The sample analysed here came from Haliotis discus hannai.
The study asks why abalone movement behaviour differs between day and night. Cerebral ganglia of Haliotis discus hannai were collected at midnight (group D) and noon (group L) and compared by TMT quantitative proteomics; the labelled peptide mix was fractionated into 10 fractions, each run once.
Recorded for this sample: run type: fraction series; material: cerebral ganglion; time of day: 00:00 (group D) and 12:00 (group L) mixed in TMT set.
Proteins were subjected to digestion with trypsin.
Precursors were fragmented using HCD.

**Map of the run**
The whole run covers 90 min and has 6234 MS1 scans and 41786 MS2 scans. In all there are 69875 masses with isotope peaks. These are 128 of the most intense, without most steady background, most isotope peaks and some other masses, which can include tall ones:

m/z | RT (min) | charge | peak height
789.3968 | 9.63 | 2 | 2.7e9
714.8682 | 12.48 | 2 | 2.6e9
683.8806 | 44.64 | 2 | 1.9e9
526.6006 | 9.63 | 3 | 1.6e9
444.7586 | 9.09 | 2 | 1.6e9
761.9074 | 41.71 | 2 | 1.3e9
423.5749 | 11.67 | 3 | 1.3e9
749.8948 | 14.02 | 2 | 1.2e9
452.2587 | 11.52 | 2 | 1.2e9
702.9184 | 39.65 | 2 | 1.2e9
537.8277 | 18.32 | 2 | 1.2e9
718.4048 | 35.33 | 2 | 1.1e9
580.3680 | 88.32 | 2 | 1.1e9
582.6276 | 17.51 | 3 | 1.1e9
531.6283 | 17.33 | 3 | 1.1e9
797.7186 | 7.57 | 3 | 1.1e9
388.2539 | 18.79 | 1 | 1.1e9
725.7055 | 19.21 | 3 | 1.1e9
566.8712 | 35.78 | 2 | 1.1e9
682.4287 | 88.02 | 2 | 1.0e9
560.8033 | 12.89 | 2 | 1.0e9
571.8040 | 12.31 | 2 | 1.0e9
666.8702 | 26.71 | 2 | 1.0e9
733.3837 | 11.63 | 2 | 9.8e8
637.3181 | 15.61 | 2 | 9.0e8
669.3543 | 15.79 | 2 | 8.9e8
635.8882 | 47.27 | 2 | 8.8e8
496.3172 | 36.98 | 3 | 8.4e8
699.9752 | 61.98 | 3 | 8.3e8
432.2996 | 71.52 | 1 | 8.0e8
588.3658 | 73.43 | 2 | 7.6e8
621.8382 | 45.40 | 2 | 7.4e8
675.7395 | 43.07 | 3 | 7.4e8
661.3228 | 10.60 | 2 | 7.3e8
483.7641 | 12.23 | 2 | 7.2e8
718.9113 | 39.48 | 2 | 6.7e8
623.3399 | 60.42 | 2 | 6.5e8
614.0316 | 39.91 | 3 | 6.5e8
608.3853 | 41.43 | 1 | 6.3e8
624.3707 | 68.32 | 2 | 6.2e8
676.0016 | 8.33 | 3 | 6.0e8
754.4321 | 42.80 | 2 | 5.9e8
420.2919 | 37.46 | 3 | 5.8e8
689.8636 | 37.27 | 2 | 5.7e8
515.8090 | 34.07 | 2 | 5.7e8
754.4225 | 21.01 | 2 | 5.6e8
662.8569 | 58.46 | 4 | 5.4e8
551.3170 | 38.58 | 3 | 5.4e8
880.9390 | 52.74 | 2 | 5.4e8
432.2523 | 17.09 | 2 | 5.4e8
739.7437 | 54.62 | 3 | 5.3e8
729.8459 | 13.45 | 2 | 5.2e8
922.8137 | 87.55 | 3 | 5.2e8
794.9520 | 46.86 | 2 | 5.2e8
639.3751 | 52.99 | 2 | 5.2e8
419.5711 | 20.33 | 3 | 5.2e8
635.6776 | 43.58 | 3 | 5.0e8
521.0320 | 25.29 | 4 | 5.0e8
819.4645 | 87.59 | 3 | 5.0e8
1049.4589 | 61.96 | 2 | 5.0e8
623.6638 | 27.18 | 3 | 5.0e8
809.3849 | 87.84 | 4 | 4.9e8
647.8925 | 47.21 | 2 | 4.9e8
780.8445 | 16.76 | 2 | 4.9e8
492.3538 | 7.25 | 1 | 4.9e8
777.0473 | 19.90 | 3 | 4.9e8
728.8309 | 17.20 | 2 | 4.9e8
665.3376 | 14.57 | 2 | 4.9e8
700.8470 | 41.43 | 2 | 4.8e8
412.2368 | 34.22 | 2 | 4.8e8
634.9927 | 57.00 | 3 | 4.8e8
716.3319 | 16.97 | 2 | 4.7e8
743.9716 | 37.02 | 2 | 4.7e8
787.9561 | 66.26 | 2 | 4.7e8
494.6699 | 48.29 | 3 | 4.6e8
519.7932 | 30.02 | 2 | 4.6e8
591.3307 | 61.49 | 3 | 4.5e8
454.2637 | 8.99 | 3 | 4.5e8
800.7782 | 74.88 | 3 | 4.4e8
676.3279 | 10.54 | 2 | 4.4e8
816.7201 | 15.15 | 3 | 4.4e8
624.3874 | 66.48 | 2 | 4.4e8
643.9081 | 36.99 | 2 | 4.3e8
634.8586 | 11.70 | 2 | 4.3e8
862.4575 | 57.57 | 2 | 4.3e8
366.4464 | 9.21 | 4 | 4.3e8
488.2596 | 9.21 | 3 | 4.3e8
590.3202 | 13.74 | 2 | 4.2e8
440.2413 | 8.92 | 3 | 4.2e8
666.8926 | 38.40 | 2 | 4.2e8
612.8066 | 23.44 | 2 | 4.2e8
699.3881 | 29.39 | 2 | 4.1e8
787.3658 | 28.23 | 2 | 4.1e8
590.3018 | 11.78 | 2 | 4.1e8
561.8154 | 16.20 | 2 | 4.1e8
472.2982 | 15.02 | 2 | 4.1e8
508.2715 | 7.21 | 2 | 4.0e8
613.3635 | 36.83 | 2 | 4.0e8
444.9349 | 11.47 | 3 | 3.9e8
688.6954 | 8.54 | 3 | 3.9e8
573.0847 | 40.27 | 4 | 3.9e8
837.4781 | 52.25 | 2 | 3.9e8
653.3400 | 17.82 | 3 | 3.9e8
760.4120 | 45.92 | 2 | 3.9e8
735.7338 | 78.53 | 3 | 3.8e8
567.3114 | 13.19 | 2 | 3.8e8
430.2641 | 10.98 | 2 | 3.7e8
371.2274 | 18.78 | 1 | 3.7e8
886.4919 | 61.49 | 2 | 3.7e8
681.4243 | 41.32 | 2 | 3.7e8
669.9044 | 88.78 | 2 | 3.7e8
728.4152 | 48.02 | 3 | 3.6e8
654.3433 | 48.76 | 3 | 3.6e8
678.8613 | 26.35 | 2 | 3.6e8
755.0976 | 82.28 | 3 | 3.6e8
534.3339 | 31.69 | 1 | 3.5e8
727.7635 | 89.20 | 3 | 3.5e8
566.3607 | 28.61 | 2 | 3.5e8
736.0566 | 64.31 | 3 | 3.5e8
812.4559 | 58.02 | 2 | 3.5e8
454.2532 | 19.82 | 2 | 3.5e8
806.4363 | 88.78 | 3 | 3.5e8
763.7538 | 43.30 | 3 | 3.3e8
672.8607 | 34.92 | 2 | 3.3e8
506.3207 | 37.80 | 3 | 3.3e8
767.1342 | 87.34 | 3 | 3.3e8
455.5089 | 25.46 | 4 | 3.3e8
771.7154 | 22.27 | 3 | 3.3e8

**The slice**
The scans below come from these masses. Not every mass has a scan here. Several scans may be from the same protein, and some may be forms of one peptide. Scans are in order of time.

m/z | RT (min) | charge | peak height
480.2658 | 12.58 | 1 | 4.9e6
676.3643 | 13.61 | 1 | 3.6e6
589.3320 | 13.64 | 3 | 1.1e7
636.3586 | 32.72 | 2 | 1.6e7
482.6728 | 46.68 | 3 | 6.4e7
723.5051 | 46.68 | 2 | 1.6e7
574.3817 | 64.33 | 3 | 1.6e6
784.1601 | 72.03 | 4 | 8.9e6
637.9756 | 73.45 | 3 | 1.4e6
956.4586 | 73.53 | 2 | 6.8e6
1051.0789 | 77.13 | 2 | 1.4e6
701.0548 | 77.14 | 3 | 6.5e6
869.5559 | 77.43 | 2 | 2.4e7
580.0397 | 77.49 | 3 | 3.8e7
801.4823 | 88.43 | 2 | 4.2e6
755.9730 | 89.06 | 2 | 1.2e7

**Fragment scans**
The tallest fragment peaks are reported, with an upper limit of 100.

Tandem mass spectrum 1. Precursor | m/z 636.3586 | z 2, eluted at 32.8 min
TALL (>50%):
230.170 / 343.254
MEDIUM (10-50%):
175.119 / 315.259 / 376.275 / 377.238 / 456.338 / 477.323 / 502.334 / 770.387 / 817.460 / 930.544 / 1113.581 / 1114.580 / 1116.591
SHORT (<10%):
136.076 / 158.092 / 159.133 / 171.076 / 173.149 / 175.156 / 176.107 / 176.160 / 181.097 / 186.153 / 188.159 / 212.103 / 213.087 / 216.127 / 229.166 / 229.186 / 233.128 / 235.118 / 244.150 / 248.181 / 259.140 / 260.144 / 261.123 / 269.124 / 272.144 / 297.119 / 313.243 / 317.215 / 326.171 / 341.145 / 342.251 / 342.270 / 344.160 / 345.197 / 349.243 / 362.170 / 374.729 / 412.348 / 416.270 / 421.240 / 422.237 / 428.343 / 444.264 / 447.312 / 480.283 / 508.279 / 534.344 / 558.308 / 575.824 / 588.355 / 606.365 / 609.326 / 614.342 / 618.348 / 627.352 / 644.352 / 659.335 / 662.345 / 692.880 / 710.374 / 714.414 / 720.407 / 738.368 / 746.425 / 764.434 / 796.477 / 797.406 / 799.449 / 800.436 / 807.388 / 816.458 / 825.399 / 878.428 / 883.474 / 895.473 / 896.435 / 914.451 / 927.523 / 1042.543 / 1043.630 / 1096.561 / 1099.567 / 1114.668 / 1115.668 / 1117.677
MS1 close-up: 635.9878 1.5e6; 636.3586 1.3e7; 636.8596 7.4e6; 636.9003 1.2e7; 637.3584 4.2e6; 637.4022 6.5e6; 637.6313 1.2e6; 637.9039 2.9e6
Peak assignments:
mz,ion
175.119,y1 +R
502.334,y4 +IIT
714.414,y6 +PD
927.523,y8 +VN
345.197,b1 +[TMT6plex]-D
444.264,b2 +V
558.308,b3 +N
770.387,b5 +PD
883.474,b6 +I
158.092,y1-NH3
259.140,y2-NH3
416.270,a2
627.352,parent-H2O^2+
230.170,intact tag
Best candidate: [TMT6plex]-DVNPDIITR - about even
From: Hemocyanin type 1 (A0A7R6RYX0, Haliotis discus), if the peptide is right

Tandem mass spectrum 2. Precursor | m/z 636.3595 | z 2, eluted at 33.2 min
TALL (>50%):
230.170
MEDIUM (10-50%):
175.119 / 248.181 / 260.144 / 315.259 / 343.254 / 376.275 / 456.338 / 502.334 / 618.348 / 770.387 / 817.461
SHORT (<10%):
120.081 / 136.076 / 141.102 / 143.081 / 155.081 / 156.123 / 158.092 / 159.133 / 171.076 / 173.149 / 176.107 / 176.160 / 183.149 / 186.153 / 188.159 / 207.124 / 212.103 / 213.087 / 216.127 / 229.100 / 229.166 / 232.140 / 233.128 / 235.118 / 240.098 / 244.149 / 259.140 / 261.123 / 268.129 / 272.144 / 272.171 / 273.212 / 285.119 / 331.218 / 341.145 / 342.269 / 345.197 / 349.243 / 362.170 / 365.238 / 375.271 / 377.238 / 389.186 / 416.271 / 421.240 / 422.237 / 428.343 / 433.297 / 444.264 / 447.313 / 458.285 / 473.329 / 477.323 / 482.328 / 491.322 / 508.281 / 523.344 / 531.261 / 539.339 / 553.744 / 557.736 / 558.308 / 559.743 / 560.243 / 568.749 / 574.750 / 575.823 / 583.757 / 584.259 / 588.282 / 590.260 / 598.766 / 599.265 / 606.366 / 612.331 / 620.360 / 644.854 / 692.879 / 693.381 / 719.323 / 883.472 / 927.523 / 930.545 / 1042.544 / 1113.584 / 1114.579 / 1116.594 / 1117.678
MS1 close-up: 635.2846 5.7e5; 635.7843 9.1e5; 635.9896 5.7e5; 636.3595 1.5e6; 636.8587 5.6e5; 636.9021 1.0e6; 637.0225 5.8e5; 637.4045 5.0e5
Peak assignments:
mz,ion
175.119,y1 +R
502.334,y4 +IIT
927.523,y8
345.197,b1 +[TMT6plex]-D
444.264,b2 +V
558.308,b3 +N
770.387,b5 +PD
883.472,b6 +I
158.092,y1-NH3
259.140,y2-NH3
416.271,a2
230.170,intact tag
Best candidate: [TMT6plex]-DVNPDIITR - more likely than not
From: Hemocyanin type 1 (A0A7R6RYX0, Haliotis discus), if the peptide is right

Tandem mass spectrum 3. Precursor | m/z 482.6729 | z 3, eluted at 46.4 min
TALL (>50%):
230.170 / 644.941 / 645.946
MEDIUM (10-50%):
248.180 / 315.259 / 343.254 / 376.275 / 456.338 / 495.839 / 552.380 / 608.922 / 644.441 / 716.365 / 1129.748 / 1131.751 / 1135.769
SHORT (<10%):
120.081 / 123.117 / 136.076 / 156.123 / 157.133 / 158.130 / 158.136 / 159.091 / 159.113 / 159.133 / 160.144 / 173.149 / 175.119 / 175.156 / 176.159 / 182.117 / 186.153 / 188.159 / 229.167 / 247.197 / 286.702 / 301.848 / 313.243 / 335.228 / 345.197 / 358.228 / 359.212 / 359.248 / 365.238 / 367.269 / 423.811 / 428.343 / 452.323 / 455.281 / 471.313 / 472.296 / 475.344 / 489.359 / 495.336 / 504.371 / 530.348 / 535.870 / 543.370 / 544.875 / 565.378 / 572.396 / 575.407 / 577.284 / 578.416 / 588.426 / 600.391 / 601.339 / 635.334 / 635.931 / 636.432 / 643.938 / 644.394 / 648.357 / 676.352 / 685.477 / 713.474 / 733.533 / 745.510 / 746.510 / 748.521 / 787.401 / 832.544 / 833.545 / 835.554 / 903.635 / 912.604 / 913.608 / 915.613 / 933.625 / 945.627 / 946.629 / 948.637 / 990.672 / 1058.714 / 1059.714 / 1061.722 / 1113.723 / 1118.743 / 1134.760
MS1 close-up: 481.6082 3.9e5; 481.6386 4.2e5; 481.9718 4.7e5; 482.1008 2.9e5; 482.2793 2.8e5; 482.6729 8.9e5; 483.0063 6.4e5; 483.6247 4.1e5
Peak assignments:
mz,ion
376.275,y1 +K[TMT6plex]
733.533,y2 +K[TMT6plex]
367.269,y2^2+
423.811,y3^2+ +I
903.635,y4 +G
452.323,y4^2+
990.672,y5 +S
495.839,y5^2+
552.380,y6^2+ +L
343.254,b1 +[TMT6plex]-L
456.338,b2 +L
543.370,b3 +S
600.391,b4 +G
713.474,b5 +I
535.870,b6^2+ +K[TMT6plex]
359.248,y1-NH3
315.259,a1
428.343,a2
572.396,a4
685.477,a5
230.170,intact tag
Best candidate: [TMT6plex]-LLSGIK[TMT6plex]K[TMT6plex] - almost certain
From: Hemocyanin type 1 (A0A7R6RYX0, Haliotis discus)

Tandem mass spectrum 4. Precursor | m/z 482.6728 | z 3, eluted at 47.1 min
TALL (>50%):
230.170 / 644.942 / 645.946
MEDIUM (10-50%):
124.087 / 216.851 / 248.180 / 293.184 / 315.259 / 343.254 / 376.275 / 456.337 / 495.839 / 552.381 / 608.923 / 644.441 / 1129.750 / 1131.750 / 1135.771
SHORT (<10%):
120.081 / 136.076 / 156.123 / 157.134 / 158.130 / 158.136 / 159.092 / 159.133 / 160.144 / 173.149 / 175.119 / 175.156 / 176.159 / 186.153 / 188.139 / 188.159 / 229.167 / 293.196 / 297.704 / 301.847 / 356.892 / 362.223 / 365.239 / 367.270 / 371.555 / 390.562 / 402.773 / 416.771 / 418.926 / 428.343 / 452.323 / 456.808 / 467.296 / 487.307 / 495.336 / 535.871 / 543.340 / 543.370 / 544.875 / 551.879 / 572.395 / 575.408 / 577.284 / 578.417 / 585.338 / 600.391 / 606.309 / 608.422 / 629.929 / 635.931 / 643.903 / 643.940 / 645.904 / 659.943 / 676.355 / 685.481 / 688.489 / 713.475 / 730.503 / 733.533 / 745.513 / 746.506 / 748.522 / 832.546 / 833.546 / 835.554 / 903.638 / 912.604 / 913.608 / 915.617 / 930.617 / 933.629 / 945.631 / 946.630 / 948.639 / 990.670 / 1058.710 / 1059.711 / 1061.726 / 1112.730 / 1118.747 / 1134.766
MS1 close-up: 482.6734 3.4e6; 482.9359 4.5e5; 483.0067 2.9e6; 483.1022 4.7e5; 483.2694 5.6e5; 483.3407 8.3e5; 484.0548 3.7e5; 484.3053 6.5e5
Same precursor as scan 3. Shared peaks include that scan's y1, y2, y2^2+, y4, y4^2+, y5, y5^2+ and y6^2+.
Peak assignments:
mz,ion
376.275,y1 +K[TMT6plex]
733.533,y2 +K[TMT6plex]
367.270,y2^2+
903.638,y4 +GI
452.323,y4^2+
990.670,y5 +S
495.839,y5^2+
552.381,y6^2+ +L
343.254,b1 +[TMT6plex]-L
456.337,b2 +L
543.370,b3 +S
600.391,b4 +G
713.475,b5 +I
535.871,b6^2+ +K[TMT6plex]
315.259,a1
428.343,a2
572.395,a4
685.481,a5
230.170,intact tag
Best candidate: [TMT6plex]-LLSGIK[TMT6plex]K[TMT6plex] - almost certain
From: Hemocyanin type 1 (A0A7R6RYX0, Haliotis discus)

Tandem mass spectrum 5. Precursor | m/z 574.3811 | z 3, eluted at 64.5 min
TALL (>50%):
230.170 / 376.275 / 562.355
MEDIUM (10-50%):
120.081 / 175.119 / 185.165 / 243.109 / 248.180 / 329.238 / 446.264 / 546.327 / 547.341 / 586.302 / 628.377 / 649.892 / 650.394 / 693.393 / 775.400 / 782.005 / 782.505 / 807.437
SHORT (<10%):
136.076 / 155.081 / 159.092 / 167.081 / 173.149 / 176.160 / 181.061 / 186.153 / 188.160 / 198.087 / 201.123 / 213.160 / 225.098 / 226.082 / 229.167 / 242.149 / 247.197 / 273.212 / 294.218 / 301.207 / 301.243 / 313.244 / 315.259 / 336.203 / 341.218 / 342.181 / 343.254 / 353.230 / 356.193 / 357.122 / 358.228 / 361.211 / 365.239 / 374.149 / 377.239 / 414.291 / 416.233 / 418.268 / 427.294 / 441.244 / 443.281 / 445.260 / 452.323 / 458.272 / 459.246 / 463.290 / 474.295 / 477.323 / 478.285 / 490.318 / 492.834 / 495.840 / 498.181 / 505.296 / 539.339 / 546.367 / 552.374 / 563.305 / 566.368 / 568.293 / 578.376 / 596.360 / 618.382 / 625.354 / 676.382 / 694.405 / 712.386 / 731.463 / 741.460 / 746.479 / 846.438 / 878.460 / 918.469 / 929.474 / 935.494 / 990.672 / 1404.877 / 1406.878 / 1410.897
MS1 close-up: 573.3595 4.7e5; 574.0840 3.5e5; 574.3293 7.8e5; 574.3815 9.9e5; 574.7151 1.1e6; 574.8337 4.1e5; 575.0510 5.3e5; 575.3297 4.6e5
Compared with scan 3, the neutral mass is about 275.12 Da heavier. Recurring here: scan 3's y1, y4^2+, y5 and y5^2+. Moved by the same mass: that scan's b1 to 618.382 (b4 here), b2 to 731.463 (b5 here).
Peak assignments:
mz,ion
376.275,y1 +K[TMT6plex]
452.323,y4^2+ +GIK[TMT6plex]
990.672,y5 +S
495.840,y5^2+
301.207,b1 +[TMT6plex]-A
358.228,b2 +G
505.296,b3 +F
618.382,b4 +L
731.463,b5 +L
273.212,a1
120.081,imm. F
230.170,intact tag
Best candidate: [TMT6plex]-AGFLLSGIK[TMT6plex]K[TMT6plex] - almost certain
From: Hemocyanin type 1 (A0A7R6RYX0, Haliotis discus)

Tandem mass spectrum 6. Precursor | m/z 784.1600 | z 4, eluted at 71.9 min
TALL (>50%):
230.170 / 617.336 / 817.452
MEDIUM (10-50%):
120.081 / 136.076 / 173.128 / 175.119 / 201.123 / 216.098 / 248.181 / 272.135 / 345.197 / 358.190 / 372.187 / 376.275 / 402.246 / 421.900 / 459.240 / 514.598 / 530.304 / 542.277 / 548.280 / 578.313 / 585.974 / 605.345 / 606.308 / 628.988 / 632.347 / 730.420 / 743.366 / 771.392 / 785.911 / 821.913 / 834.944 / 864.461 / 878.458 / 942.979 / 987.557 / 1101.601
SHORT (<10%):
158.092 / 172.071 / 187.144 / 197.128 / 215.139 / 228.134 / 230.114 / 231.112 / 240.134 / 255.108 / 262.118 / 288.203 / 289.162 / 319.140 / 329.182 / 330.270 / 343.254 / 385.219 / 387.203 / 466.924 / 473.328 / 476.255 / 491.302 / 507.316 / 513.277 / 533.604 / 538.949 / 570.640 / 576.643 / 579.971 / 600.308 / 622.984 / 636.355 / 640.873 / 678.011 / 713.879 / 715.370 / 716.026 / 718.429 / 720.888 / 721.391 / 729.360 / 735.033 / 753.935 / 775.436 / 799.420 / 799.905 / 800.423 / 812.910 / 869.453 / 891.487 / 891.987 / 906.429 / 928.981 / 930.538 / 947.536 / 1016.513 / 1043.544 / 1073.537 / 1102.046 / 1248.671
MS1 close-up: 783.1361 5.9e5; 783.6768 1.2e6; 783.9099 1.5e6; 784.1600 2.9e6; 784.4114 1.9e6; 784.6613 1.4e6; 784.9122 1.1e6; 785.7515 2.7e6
Peak assignments:
mz,ion
175.119,y1 +R
289.162,y2 +N
402.246,y3 +L
530.304,y4 +Q
617.336,y5 +S
730.420,y6 +I
817.452,y7 +S
930.538,y8 +L
987.557,y9 +G
1101.601,y10 +N
1248.671,y11 +F
345.197,b1 +[TMT6plex]-D
459.240,b2 +N
606.308,b3 +F
743.366,b4 +H
372.187,b4^2+
906.429,b5 +Y
632.347,b6^2+ +K[TMT6plex]
421.900,b6^3+
713.879,b7^2+ +Y
476.255,b7^3+
771.392,b8^2+ +D
514.598,b8^3+
821.913,b9^2+ +T
548.280,b9^3+
878.458,b10^2+ +L
585.974,b10^3+
942.979,b11^2+ +E
628.988,b11^3+
1016.513,b12^2+ +F
678.011,b12^3+
1073.537,b13^2+ +N
716.026,b13^3+
1102.046,b14^2+ +G
735.033,b14^3+
158.092,y1-NH3
272.135,y2-NH3
385.219,y3-NH3
513.277,y4-NH3
600.308,y5-NH3
800.423,y7-NH3
812.910,b9-H2O^2+
869.453,b10-H2O^2+
578.313,a3
715.370,a4
172.071,int(NG)
173.128,int(LS-CO)
187.144,int(TL-CO)
197.128,int(TL-H2O)
201.123,int(LS)
215.139,int(TL)
216.098,int(SQ)
228.134,int(LN)
262.118,int(NF)
319.140,int(FNG)
329.182,int(ISQ)
636.355,int(K[TMT6plex]YD)
799.420,int(YK[TMT6plex]YD)
120.081,imm. F
136.076,imm. Y
230.170,intact tag
Best candidate: [TMT6plex]-DNFHYK[TMT6plex]YDTLEFNGLSISQLNR picked at isotope +1 - almost certain
From: Hemocyanin type 1 (A0A7R6RYX0, Haliotis discus)

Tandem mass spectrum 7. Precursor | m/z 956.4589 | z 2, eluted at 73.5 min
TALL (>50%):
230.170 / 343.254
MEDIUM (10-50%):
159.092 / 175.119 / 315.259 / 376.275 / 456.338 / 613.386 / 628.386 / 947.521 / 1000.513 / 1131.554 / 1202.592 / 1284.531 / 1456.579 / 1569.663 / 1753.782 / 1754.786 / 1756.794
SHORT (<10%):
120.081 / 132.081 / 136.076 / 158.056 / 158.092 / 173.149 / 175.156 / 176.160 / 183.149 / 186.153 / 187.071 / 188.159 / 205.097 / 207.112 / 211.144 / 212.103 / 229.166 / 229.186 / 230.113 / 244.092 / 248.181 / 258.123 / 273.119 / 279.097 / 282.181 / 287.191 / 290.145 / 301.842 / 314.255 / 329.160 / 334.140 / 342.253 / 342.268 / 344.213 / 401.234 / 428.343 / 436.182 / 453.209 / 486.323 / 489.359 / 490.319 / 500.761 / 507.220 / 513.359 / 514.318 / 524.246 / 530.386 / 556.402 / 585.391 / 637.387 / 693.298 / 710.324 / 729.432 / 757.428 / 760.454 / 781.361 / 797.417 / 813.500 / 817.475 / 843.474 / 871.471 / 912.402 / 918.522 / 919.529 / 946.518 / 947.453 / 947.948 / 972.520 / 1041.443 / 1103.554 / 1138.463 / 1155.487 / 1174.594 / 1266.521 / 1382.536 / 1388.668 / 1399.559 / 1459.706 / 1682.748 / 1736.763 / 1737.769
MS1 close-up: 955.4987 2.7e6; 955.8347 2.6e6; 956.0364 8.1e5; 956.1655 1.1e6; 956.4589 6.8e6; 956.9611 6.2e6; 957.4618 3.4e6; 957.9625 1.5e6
Peak assignments:
mz,ion
175.119,y1 +R
290.145,y2 +D
453.209,y3 +Y
524.246,y4 +A
710.324,y5 +W
781.361,y6 +A
912.402,y7 +M
1041.443,y8 +E
1155.487,y9 +N
1284.531,y10 +E
1399.559,y11 +D
1456.579,y12 +G
1569.663,y13 +L
343.254,b1 +[TMT6plex]-L
456.338,b2 +L
513.359,b3 +G
628.386,b4 +D
757.428,b5 +E
871.471,b6 +N
1000.513,b7 +E
1131.554,b8 +M
1202.592,b9 +A
1388.668,b10 +W
1459.706,b11 +A
158.092,y1-NH3
273.119,y2-NH3
436.182,y3-NH3
507.220,y4-NH3
693.298,y5-NH3
1138.463,y9-NH3
1266.521,y10-H2O
1382.536,y11-NH3
315.259,a1
428.343,a2
729.432,a5
843.474,a6
972.520,a7
1103.554,a8
1174.594,a9
947.453,parent-H2O^2+
947.948,parent-NH3^2+
244.092,int(EN)
258.123,int(AW)
279.097,int(YD)
329.160,int(AWA)
136.076,imm. Y
159.092,imm. W
230.170,intact tag
Best candidate: [TMT6plex]-LLGDENEMAWAYDR - almost certain
From: Hemocyanin type 1 (A0A7R6RYX0, Haliotis discus)

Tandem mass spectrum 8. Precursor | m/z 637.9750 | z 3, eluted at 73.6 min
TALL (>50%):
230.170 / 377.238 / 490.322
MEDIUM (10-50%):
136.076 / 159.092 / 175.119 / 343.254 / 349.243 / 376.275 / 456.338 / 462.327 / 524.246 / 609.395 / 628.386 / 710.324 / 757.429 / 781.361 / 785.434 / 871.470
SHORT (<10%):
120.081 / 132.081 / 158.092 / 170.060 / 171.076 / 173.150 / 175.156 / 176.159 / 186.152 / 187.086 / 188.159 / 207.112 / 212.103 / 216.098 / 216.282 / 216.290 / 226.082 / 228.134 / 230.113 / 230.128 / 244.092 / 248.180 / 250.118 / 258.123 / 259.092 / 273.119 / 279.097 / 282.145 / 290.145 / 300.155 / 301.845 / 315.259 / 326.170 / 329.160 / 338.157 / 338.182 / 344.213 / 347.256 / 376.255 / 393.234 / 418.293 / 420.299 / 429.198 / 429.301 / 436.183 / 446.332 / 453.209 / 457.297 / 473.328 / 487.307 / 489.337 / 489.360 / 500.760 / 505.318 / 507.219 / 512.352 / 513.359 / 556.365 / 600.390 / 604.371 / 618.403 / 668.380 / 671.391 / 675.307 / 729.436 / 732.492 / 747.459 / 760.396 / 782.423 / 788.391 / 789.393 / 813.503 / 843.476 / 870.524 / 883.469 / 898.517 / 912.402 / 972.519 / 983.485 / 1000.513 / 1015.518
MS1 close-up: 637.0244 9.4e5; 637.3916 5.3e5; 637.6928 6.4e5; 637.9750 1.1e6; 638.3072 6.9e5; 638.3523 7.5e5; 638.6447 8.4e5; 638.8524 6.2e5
The same neutral mass as scan 7, in a different charge state and at about the same time. Recurring here: that scan's b7, y1, y2, y3, y4, y5, y6 and y7.
Peak assignments:
mz,ion
175.119,y1 +R
290.145,y2 +D
453.209,y3 +Y
524.246,y4 +A
710.324,y5 +W
781.361,y6 +A
912.402,y7 +M
343.254,b1 +[TMT6plex]-L
456.338,b2 +L
513.359,b3 +G
628.386,b4 +D
757.429,b5 +E
871.470,b6 +N
1000.513,b7 +E
158.092,y1-NH3
273.119,y2-NH3
436.183,y3-NH3
507.219,y4-NH3
983.485,b7-NH3
315.259,a1
600.390,a4
729.436,a5
843.476,a6
972.519,a7
329.160,int(AWA)
136.076,imm. Y
159.092,imm. W
230.170,intact tag
Best candidate: [TMT6plex]-LLGDENEMAWAYDR - almost certain
From: Hemocyanin type 1 (A0A7R6RYX0, Haliotis discus)

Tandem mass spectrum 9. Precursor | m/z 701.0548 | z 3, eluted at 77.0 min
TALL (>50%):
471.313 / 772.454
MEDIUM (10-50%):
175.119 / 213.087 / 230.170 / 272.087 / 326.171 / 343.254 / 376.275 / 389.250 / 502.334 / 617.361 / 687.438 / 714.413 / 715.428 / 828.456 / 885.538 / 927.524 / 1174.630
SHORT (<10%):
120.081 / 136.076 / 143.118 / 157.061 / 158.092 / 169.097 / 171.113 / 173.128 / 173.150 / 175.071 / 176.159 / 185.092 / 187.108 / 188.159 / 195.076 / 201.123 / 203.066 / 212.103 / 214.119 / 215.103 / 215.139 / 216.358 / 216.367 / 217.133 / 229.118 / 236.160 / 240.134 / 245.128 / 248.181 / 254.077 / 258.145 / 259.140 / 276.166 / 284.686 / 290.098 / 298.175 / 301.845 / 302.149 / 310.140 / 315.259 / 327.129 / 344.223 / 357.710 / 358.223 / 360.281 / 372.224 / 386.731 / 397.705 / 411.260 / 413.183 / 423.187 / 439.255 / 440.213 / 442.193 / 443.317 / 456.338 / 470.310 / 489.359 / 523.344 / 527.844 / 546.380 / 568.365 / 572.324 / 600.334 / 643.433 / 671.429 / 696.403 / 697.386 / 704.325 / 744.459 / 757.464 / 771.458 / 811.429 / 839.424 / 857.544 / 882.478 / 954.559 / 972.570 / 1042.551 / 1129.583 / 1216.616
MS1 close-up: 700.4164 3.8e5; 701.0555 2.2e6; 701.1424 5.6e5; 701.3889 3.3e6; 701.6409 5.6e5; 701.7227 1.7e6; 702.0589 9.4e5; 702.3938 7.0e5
Peak assignments:
mz,ion
175.119,y1 +R
276.166,y2 +T
389.250,y3 +I
502.334,y4 +I
617.361,y5 +D
714.413,y6 +P
357.710,y6^2+
828.456,y7 +N
927.524,y8 +V
1042.551,y9 +D
1129.583,y10 +S
1216.616,y11 +S
343.254,b1 +[TMT6plex]-L
471.313,b2 +Q
568.365,b3 +P
715.428,b4 +F
772.454,b5 +G
885.538,b6 +L
972.570,b7 +S
1174.630,b9 +SD
158.092,y1-NH3
259.140,y2-NH3
372.224,y3-NH3
600.334,y5-NH3
696.403,y6-H2O
697.386,y6-NH3
811.429,y7-NH3
954.559,b7-H2O
315.259,a1
443.317,a2
687.438,a4
744.459,a5
857.544,a6
143.118,int(GL-CO)
157.061,int(SS-H2O)
171.113,int(GL)
173.128,int(LS-CO)
175.071,int(SS)
185.092,int(PD-CO)
187.108,int(DV-CO)
201.123,int(LS)
203.066,int(SD)
212.103,int(NP)
213.087,int(PD)
214.119,int(VN)
215.103,int(DV)
215.139,int(IT)
217.133,int(PF-CO)
229.118,int(DI)
240.134,int(GLS-H2O)
245.128,int(PF)
258.145,int(GLS)
272.087,int(SSD-H2O)
290.098,int(SSD)
302.149,int(PFG)
326.171,int(PDI)
327.129,int(NPD)
439.255,int(PDII)
440.213,int(NPDI)
120.081,imm. F
230.170,intact tag
Best candidate: [TMT6plex]-LQPFGLSSDVNPDIITR - almost certain
From: Hemocyanin type 1 (A0A7R6RYX0, Haliotis discus)

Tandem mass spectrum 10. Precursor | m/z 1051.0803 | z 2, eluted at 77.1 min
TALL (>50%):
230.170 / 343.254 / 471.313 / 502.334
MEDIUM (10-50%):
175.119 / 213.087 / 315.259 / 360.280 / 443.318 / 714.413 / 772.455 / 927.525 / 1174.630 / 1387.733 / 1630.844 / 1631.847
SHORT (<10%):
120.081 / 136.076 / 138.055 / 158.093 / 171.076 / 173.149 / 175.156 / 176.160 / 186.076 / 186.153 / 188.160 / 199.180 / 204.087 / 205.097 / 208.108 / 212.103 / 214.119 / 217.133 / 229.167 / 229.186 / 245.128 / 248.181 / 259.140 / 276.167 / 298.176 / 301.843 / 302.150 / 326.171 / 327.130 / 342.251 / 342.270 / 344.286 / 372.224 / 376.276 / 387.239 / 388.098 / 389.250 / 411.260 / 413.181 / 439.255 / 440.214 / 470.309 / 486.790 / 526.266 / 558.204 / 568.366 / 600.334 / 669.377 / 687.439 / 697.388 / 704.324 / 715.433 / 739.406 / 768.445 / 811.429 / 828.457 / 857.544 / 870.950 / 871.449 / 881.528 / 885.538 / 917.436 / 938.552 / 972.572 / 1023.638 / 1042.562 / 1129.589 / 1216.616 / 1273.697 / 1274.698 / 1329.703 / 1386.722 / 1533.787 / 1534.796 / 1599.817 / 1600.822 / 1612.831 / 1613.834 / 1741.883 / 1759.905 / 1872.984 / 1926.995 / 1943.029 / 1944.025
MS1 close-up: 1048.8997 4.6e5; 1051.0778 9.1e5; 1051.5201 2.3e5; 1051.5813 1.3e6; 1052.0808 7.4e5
The same neutral mass as scan 9, at another charge and at about the same time. Recurring here: scan 9's y2, y3, y4, y6, y7, y8, y10 and y11.
Peak assignments:
mz,ion
175.119,y1 +R
276.167,y2 +T
389.250,y3 +I
502.334,y4 +I
714.413,y6 +PD
828.457,y7 +N
927.525,y8 +V
1129.589,y10 +SD
1216.616,y11 +S
1329.703,y12 +L
1386.722,y13 +G
1533.787,y14 +F
1630.844,y15 +P
343.254,b1 +[TMT6plex]-L
471.313,b2 +Q
568.366,b3 +P
715.433,b4 +F
772.455,b5 +G
885.538,b6 +L
972.572,b7 +S
1174.630,b9 +SD
1273.697,b10 +V
1387.733,b11 +N
1599.817,b13 +PD
158.093,y1-NH3
259.140,y2-NH3
372.224,y3-NH3
600.334,y5-NH3
697.388,y6-NH3
811.429,y7-NH3
1612.831,y15-H2O
1741.883,y16-NH3
870.950,y16-H2O^2+
871.449,y16-NH3^2+
315.259,a1
443.318,a2
687.439,a4
857.544,a6
205.097,int(FG)
212.103,int(NP)
213.087,int(PD)
214.119,int(VN)
217.133,int(PF-CO)
245.128,int(PF)
302.150,int(PFG)
326.171,int(PDI)
327.130,int(NPD)
439.255,int(PDII)
440.214,int(NPDI)
120.081,imm. F
230.170,intact tag
1274.698,b10 isotope
1534.796,y14 isotope
1600.822,b13 isotope
1613.834,y15-H2O isotope
1631.847,y15 isotope
Best candidate: [TMT6plex]-LQPFGLSSDVNPDIITR - almost certain
From: Hemocyanin type 1 (A0A7R6RYX0, Haliotis discus)

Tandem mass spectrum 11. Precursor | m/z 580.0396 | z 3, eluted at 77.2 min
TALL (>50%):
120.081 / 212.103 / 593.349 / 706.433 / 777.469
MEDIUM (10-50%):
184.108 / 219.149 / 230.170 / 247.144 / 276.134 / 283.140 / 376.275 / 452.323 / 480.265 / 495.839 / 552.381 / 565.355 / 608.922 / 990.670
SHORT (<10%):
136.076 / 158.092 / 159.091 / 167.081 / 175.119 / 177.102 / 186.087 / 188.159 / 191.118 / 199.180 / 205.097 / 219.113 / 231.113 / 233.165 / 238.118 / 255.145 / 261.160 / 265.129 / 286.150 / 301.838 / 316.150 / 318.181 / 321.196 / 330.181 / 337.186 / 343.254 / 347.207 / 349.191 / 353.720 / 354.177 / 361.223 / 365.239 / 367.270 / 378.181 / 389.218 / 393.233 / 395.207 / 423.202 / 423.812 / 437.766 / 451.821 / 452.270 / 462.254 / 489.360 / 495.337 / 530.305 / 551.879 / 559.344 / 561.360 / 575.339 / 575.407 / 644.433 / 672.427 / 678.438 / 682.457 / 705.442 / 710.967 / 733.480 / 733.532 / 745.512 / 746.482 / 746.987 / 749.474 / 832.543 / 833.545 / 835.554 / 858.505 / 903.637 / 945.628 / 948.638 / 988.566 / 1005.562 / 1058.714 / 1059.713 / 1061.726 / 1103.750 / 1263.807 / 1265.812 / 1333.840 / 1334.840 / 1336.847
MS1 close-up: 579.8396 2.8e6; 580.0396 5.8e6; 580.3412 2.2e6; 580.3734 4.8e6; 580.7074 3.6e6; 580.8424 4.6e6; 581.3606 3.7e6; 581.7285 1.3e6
Compared with scan 5, the neutral mass is about 16.98 Da heavier. Shared peaks include scan 5's y1, y4^2+, y5 and y5^2+. Shifted by that mass: that scan's b1 to 318.181 (b3 here).
Peak assignments:
mz,ion
376.275,y1 +K[TMT6plex]
733.532,y2 +K[TMT6plex]
367.270,y2^2+
423.812,y3^2+ +I
903.637,y4 +G
452.323,y4^2+
990.670,y5 +S
495.839,y5^2+
1103.750,y6 +L
552.381,y6^2+
608.922,y7^2+ +L
682.457,y8^2+ +F
710.967,y9^2+ +G
746.482,y10^2+ +A
247.144,b2 +VF
318.181,b3 +A
219.149,a2
276.134,int(FAG)
389.218,int(AGFL)
423.202,int(FAGF)
120.081,imm. F
230.170,intact tag
746.987,y10^2+ isotope
Best candidate: VFAGFLLSGIK[TMT6plex]K[TMT6plex] - almost certain
From: Hemocyanin type 1 (A0A7R6RYX0, Haliotis discus)

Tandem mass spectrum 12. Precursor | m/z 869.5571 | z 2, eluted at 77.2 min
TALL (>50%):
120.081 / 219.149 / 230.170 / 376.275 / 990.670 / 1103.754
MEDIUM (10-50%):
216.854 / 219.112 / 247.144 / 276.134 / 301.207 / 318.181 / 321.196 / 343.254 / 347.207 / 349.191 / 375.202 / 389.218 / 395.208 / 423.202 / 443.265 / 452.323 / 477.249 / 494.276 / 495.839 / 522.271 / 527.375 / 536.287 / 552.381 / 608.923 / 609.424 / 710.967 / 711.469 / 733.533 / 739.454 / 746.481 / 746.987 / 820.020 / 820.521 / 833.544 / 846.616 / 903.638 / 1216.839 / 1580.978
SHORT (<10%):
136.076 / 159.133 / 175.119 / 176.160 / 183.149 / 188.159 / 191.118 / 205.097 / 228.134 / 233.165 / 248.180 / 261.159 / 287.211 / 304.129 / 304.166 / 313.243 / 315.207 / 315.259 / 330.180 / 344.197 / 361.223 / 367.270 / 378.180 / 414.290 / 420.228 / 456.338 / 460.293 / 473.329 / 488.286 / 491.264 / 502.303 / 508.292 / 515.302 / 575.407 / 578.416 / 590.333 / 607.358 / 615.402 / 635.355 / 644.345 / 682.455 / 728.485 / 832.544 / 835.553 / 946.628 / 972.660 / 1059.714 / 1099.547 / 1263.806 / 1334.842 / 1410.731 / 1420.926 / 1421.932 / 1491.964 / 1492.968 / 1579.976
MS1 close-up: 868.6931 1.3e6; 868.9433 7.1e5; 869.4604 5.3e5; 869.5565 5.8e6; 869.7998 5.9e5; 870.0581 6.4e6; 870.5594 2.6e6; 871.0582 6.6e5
Same neutral mass as scan 11, at another charge and at about the same time. Shared peaks include that scan's y4, y5, y6, y6^2+, y7^2+, y8^2+, y9^2+ and y10^2+.
Peak assignments:
mz,ion
376.275,y1 +K[TMT6plex]
733.533,y2 +K[TMT6plex]
846.616,y3 +I
903.638,y4 +G
990.670,y5 +S
1103.754,y6 +L
552.381,y6^2+
1216.839,y7 +L
608.923,y7^2+
682.455,y8^2+ +F
1420.926,y9 +G
710.967,y9^2+
1491.964,y10 +A
746.481,y10^2+
820.020,y11^2+ +F
247.144,b2 +VF
318.181,b3 +A
375.202,b4 +G
522.271,b5 +F
635.355,b6 +L
972.660,y5-H2O
219.149,a2
347.207,a4
494.276,a5
607.358,a6
191.118,int(FA-CO)
205.097,int(GF)
219.112,int(FA)
233.165,int(FL-CO)
261.159,int(FL)
276.134,int(FAG)
389.218,int(AGFL)
423.202,int(FAGF)
615.402,int(SGIK[TMT6plex])
120.081,imm. F
230.170,intact tag
609.424,y7^2+ isotope
711.469,y9^2+ isotope
820.521,y11^2+ isotope
1421.932,y9 isotope
1492.968,y10 isotope
Best candidate: VFAGFLLSGIK[TMT6plex]K[TMT6plex] - almost certain
From: Hemocyanin type 1 (A0A7R6RYX0, Haliotis discus)

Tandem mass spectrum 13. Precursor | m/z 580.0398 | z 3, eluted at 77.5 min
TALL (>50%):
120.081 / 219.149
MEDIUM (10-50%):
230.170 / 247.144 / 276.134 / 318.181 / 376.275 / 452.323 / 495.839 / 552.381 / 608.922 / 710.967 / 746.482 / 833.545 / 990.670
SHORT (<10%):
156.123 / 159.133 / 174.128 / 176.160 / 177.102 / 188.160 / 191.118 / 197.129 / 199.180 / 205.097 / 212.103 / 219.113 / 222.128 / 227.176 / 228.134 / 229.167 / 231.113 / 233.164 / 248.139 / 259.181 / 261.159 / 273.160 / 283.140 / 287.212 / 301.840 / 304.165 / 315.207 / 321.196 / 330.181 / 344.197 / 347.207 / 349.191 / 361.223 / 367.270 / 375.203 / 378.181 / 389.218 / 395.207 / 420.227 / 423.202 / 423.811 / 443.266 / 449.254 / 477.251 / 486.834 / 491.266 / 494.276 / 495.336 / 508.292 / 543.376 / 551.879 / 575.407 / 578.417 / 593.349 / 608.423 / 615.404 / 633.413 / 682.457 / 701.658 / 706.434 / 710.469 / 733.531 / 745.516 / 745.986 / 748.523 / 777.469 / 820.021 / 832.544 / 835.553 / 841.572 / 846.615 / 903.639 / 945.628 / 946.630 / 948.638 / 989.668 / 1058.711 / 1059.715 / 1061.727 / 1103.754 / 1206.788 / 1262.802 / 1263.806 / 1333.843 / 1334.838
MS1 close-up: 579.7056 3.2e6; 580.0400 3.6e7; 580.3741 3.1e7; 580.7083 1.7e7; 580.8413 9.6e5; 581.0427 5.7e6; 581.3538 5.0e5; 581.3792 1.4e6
Same precursor as scan 11 and at about the same time. Shared peaks include that scan's y5, y5^2+, y6, y6^2+, y7^2+, y8^2+, y9^2+ and y10^2+.
Peak assignments:
mz,ion
376.275,y1 +K[TMT6plex]
733.531,y2 +K[TMT6plex]
367.270,y2^2+
846.615,y3 +I
423.811,y3^2+
903.639,y4 +G
452.323,y4^2+
990.670,y5 +S
495.839,y5^2+
1103.754,y6 +L
552.381,y6^2+
608.922,y7^2+ +L
682.457,y8^2+ +F
710.967,y9^2+ +G
746.482,y10^2+ +A
820.021,y11^2+ +F
247.144,b2 +VF
318.181,b3 +A
375.203,b4 +G
486.834,y5-H2O^2+
543.376,y6-H2O^2+
219.149,a2
347.207,a4
177.102,int(GF-CO)
191.118,int(FA-CO)
199.180,int(LL-CO)
205.097,int(GF)
219.113,int(FA)
227.176,int(LL)
233.164,int(FL-CO)
261.159,int(FL)
276.134,int(FAG)
389.218,int(AGFL)
423.202,int(FAGF)
615.404,int(SGIK[TMT6plex])
120.081,imm. F
230.170,intact tag
Best candidate: VFAGFLLSGIK[TMT6plex]K[TMT6plex] - almost certain
From: Hemocyanin type 1 (A0A7R6RYX0, Haliotis discus)

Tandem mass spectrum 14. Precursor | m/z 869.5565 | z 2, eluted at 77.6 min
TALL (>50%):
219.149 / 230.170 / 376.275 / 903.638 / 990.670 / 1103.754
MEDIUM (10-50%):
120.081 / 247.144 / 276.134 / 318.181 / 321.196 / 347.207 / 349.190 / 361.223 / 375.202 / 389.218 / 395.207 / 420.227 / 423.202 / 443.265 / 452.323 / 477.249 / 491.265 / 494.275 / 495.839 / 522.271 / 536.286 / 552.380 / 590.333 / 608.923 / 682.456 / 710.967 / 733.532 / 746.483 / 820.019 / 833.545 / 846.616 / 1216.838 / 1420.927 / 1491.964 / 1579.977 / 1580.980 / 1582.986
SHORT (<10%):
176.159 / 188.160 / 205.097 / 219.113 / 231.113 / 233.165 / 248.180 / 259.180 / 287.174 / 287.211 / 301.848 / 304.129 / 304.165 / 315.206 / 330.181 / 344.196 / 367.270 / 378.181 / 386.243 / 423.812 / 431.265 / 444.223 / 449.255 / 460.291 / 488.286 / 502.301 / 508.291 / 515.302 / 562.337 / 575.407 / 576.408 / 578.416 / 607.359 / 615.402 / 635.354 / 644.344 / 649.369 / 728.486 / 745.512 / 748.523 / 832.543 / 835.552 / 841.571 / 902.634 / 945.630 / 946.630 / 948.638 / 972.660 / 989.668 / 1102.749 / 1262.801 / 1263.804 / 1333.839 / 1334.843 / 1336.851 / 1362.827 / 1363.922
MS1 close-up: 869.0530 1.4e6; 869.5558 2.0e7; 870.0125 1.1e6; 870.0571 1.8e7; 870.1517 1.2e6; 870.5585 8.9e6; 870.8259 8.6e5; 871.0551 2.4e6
The same neutral mass as scan 13, at another charge and at about the same time. Shared peaks include that scan's y5, y6, y6^2+, y7^2+, y8^2+, y9^2+, y10^2+ and y11^2+.
Peak assignments:
mz,ion
376.275,y1 +K[TMT6plex]
733.532,y2 +K[TMT6plex]
846.616,y3 +I
903.638,y4 +G
990.670,y5 +S
1103.754,y6 +L
552.380,y6^2+
1216.838,y7 +L
608.923,y7^2+
682.456,y8^2+ +F
1420.927,y9 +G
710.967,y9^2+
1491.964,y10 +A
746.483,y10^2+
820.019,y11^2+ +F
247.144,b2 +VF
318.181,b3 +A
375.202,b4 +G
522.271,b5 +F
635.354,b6 +L
1362.827,b11
972.660,y5-H2O
219.149,a2
347.207,a4
494.275,a5
607.359,a6
1334.843,a11
205.097,int(GF)
219.113,int(FA)
276.134,int(FAG)
389.218,int(AGFL)
423.202,int(FAGF)
431.265,int(GFLL)
615.402,int(SGIK[TMT6plex])
120.081,imm. F
230.170,intact tag
Best candidate: VFAGFLLSGIK[TMT6plex]K[TMT6plex] - almost certain
From: Hemocyanin type 1 (A0A7R6RYX0, Haliotis discus)

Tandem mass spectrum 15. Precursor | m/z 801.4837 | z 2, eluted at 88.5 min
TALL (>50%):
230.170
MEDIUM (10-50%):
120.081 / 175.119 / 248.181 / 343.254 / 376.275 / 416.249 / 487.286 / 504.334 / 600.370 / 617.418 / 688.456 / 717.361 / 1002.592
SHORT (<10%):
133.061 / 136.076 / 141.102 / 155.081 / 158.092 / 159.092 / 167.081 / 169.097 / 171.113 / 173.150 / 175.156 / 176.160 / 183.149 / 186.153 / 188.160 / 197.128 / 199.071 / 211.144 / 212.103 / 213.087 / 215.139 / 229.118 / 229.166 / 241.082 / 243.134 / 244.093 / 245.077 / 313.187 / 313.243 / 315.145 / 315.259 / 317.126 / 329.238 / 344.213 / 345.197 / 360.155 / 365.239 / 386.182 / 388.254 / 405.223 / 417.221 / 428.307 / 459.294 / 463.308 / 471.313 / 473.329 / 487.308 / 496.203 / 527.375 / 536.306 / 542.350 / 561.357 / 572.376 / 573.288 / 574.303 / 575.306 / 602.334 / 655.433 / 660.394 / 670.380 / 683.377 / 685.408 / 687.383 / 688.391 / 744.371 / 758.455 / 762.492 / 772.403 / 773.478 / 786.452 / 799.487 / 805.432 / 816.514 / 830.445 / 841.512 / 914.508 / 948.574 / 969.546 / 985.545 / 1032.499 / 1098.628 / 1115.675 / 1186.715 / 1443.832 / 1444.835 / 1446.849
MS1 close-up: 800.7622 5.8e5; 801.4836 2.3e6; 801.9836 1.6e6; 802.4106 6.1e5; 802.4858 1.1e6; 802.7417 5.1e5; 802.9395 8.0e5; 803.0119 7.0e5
Peak assignments:
mz,ion
376.275,y1 +K[TMT6plex]
504.334,y2 +Q
617.418,y3 +L
688.456,y4 +A
816.514,y5 +Q
1002.592,y6 +W
1115.675,y7 +I
1186.715,y8 +A
416.249,b1 +[TMT6plex]-W
487.286,b2 +A
600.370,b3 +I
786.452,b4 +W
914.508,b5 +Q
985.545,b6 +A
1098.628,b7 +L
487.308,y2-NH3
799.487,y5-NH3
388.254,a1
459.294,a2
572.376,a3
758.455,a4
313.187,int(QAL)
386.182,int(WQA)
159.092,imm. W
230.170,intact tag
Best candidate: [TMT6plex]-WAIWQALQK[TMT6plex] - almost certain
From: Hemocyanin type 1 (A0A7R6RYX0, Haliotis discus)

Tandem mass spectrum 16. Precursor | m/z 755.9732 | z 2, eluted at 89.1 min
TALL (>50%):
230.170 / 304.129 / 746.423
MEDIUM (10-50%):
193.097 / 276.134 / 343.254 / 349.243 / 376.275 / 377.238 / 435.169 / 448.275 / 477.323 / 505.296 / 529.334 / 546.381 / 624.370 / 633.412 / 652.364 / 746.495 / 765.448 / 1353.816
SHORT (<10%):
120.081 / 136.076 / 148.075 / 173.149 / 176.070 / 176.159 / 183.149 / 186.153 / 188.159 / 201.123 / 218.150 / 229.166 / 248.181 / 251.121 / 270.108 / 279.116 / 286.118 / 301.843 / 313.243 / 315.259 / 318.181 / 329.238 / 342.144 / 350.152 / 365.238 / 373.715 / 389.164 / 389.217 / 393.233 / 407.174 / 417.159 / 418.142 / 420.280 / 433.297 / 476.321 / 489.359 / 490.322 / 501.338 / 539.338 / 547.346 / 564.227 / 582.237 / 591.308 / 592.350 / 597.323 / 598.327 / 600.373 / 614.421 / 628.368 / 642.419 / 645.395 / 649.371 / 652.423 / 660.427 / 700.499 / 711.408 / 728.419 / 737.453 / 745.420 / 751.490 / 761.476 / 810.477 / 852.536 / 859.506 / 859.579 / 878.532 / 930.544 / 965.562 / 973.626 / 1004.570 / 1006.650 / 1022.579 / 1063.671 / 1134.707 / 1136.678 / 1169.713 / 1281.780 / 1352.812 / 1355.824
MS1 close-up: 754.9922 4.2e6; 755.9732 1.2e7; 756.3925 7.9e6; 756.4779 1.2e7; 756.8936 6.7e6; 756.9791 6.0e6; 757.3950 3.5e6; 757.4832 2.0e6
Peak assignments:
mz,ion
376.275,y1 +K[TMT6plex]
489.359,y2 +I
546.381,y3 +G
633.412,y4 +S
746.495,y5 +L
859.579,y6 +L
1006.650,y7 +F
1063.671,y8 +G
1134.707,y9 +A
377.238,b1 +[TMT6plex]-F
448.275,b2 +A
505.296,b3 +G
652.364,b4 +F
765.448,b5 +L
878.532,b6 +L
965.562,b7 +S
1022.579,b8 +G
365.238,y5-NH3^2+
1004.570,b8-H2O
349.243,a1
420.280,a2
624.370,a4
737.453,a5
276.134,int(AGF)
318.181,int(GFL)
389.217,int(AGFL)
120.081,imm. F
230.170,intact tag
Best candidate: [TMT6plex]-FAGFLLSGIK[TMT6plex] - almost certain
From: Hemocyanin type 1 (A0A7R6RYX0, Haliotis discus)

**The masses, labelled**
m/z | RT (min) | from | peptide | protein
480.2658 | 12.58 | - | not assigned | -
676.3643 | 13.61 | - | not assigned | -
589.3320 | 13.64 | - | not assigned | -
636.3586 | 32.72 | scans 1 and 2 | [TMT6plex]-DVNPDIITR (uncertain) | Hemocyanin type 1 (A0A7R6RYX0), if the peptide is right
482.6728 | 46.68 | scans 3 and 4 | [TMT6plex]-LLSGIK[TMT6plex]K[TMT6plex] | Hemocyanin type 1 (A0A7R6RYX0)
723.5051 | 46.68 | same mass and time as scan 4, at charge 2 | [TMT6plex]-LLSGIK[TMT6plex]K[TMT6plex] | Hemocyanin type 1 (A0A7R6RYX0)
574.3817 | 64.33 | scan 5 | [TMT6plex]-AGFLLSGIK[TMT6plex]K[TMT6plex] | Hemocyanin type 1 (A0A7R6RYX0)
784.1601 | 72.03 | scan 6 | [TMT6plex]-DNFHYK[TMT6plex]YDTLEFNGLSISQLNR picked at isotope +1 | Hemocyanin type 1 (A0A7R6RYX0)
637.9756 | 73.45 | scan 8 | [TMT6plex]-LLGDENEMAWAYDR | Hemocyanin type 1 (A0A7R6RYX0)
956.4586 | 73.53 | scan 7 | [TMT6plex]-LLGDENEMAWAYDR | Hemocyanin type 1 (A0A7R6RYX0)
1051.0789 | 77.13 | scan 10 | [TMT6plex]-LQPFGLSSDVNPDIITR | Hemocyanin type 1 (A0A7R6RYX0)
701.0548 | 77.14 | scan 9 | [TMT6plex]-LQPFGLSSDVNPDIITR | Hemocyanin type 1 (A0A7R6RYX0)
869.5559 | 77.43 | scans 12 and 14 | VFAGFLLSGIK[TMT6plex]K[TMT6plex] | Hemocyanin type 1 (A0A7R6RYX0)
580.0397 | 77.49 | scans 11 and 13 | VFAGFLLSGIK[TMT6plex]K[TMT6plex] | Hemocyanin type 1 (A0A7R6RYX0)
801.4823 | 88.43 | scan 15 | [TMT6plex]-WAIWQALQK[TMT6plex] | Hemocyanin type 1 (A0A7R6RYX0)
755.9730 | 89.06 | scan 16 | [TMT6plex]-FAGFLLSGIK[TMT6plex] | Hemocyanin type 1 (A0A7R6RYX0)

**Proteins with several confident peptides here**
- Scans 3, 4, 5, 6, 7, 8, 9, 10, 11, 12, 13, 14, 15 and 16: 8 peptides of Hemocyanin type 1 (A0A7R6RYX0, Haliotis discus). These scans cover residues 1070-1078, 1098-1114, 1127-1148, 1159-1170 and 1193-1206 of its 3420 residues. Scans 1 and 2 may belong here too.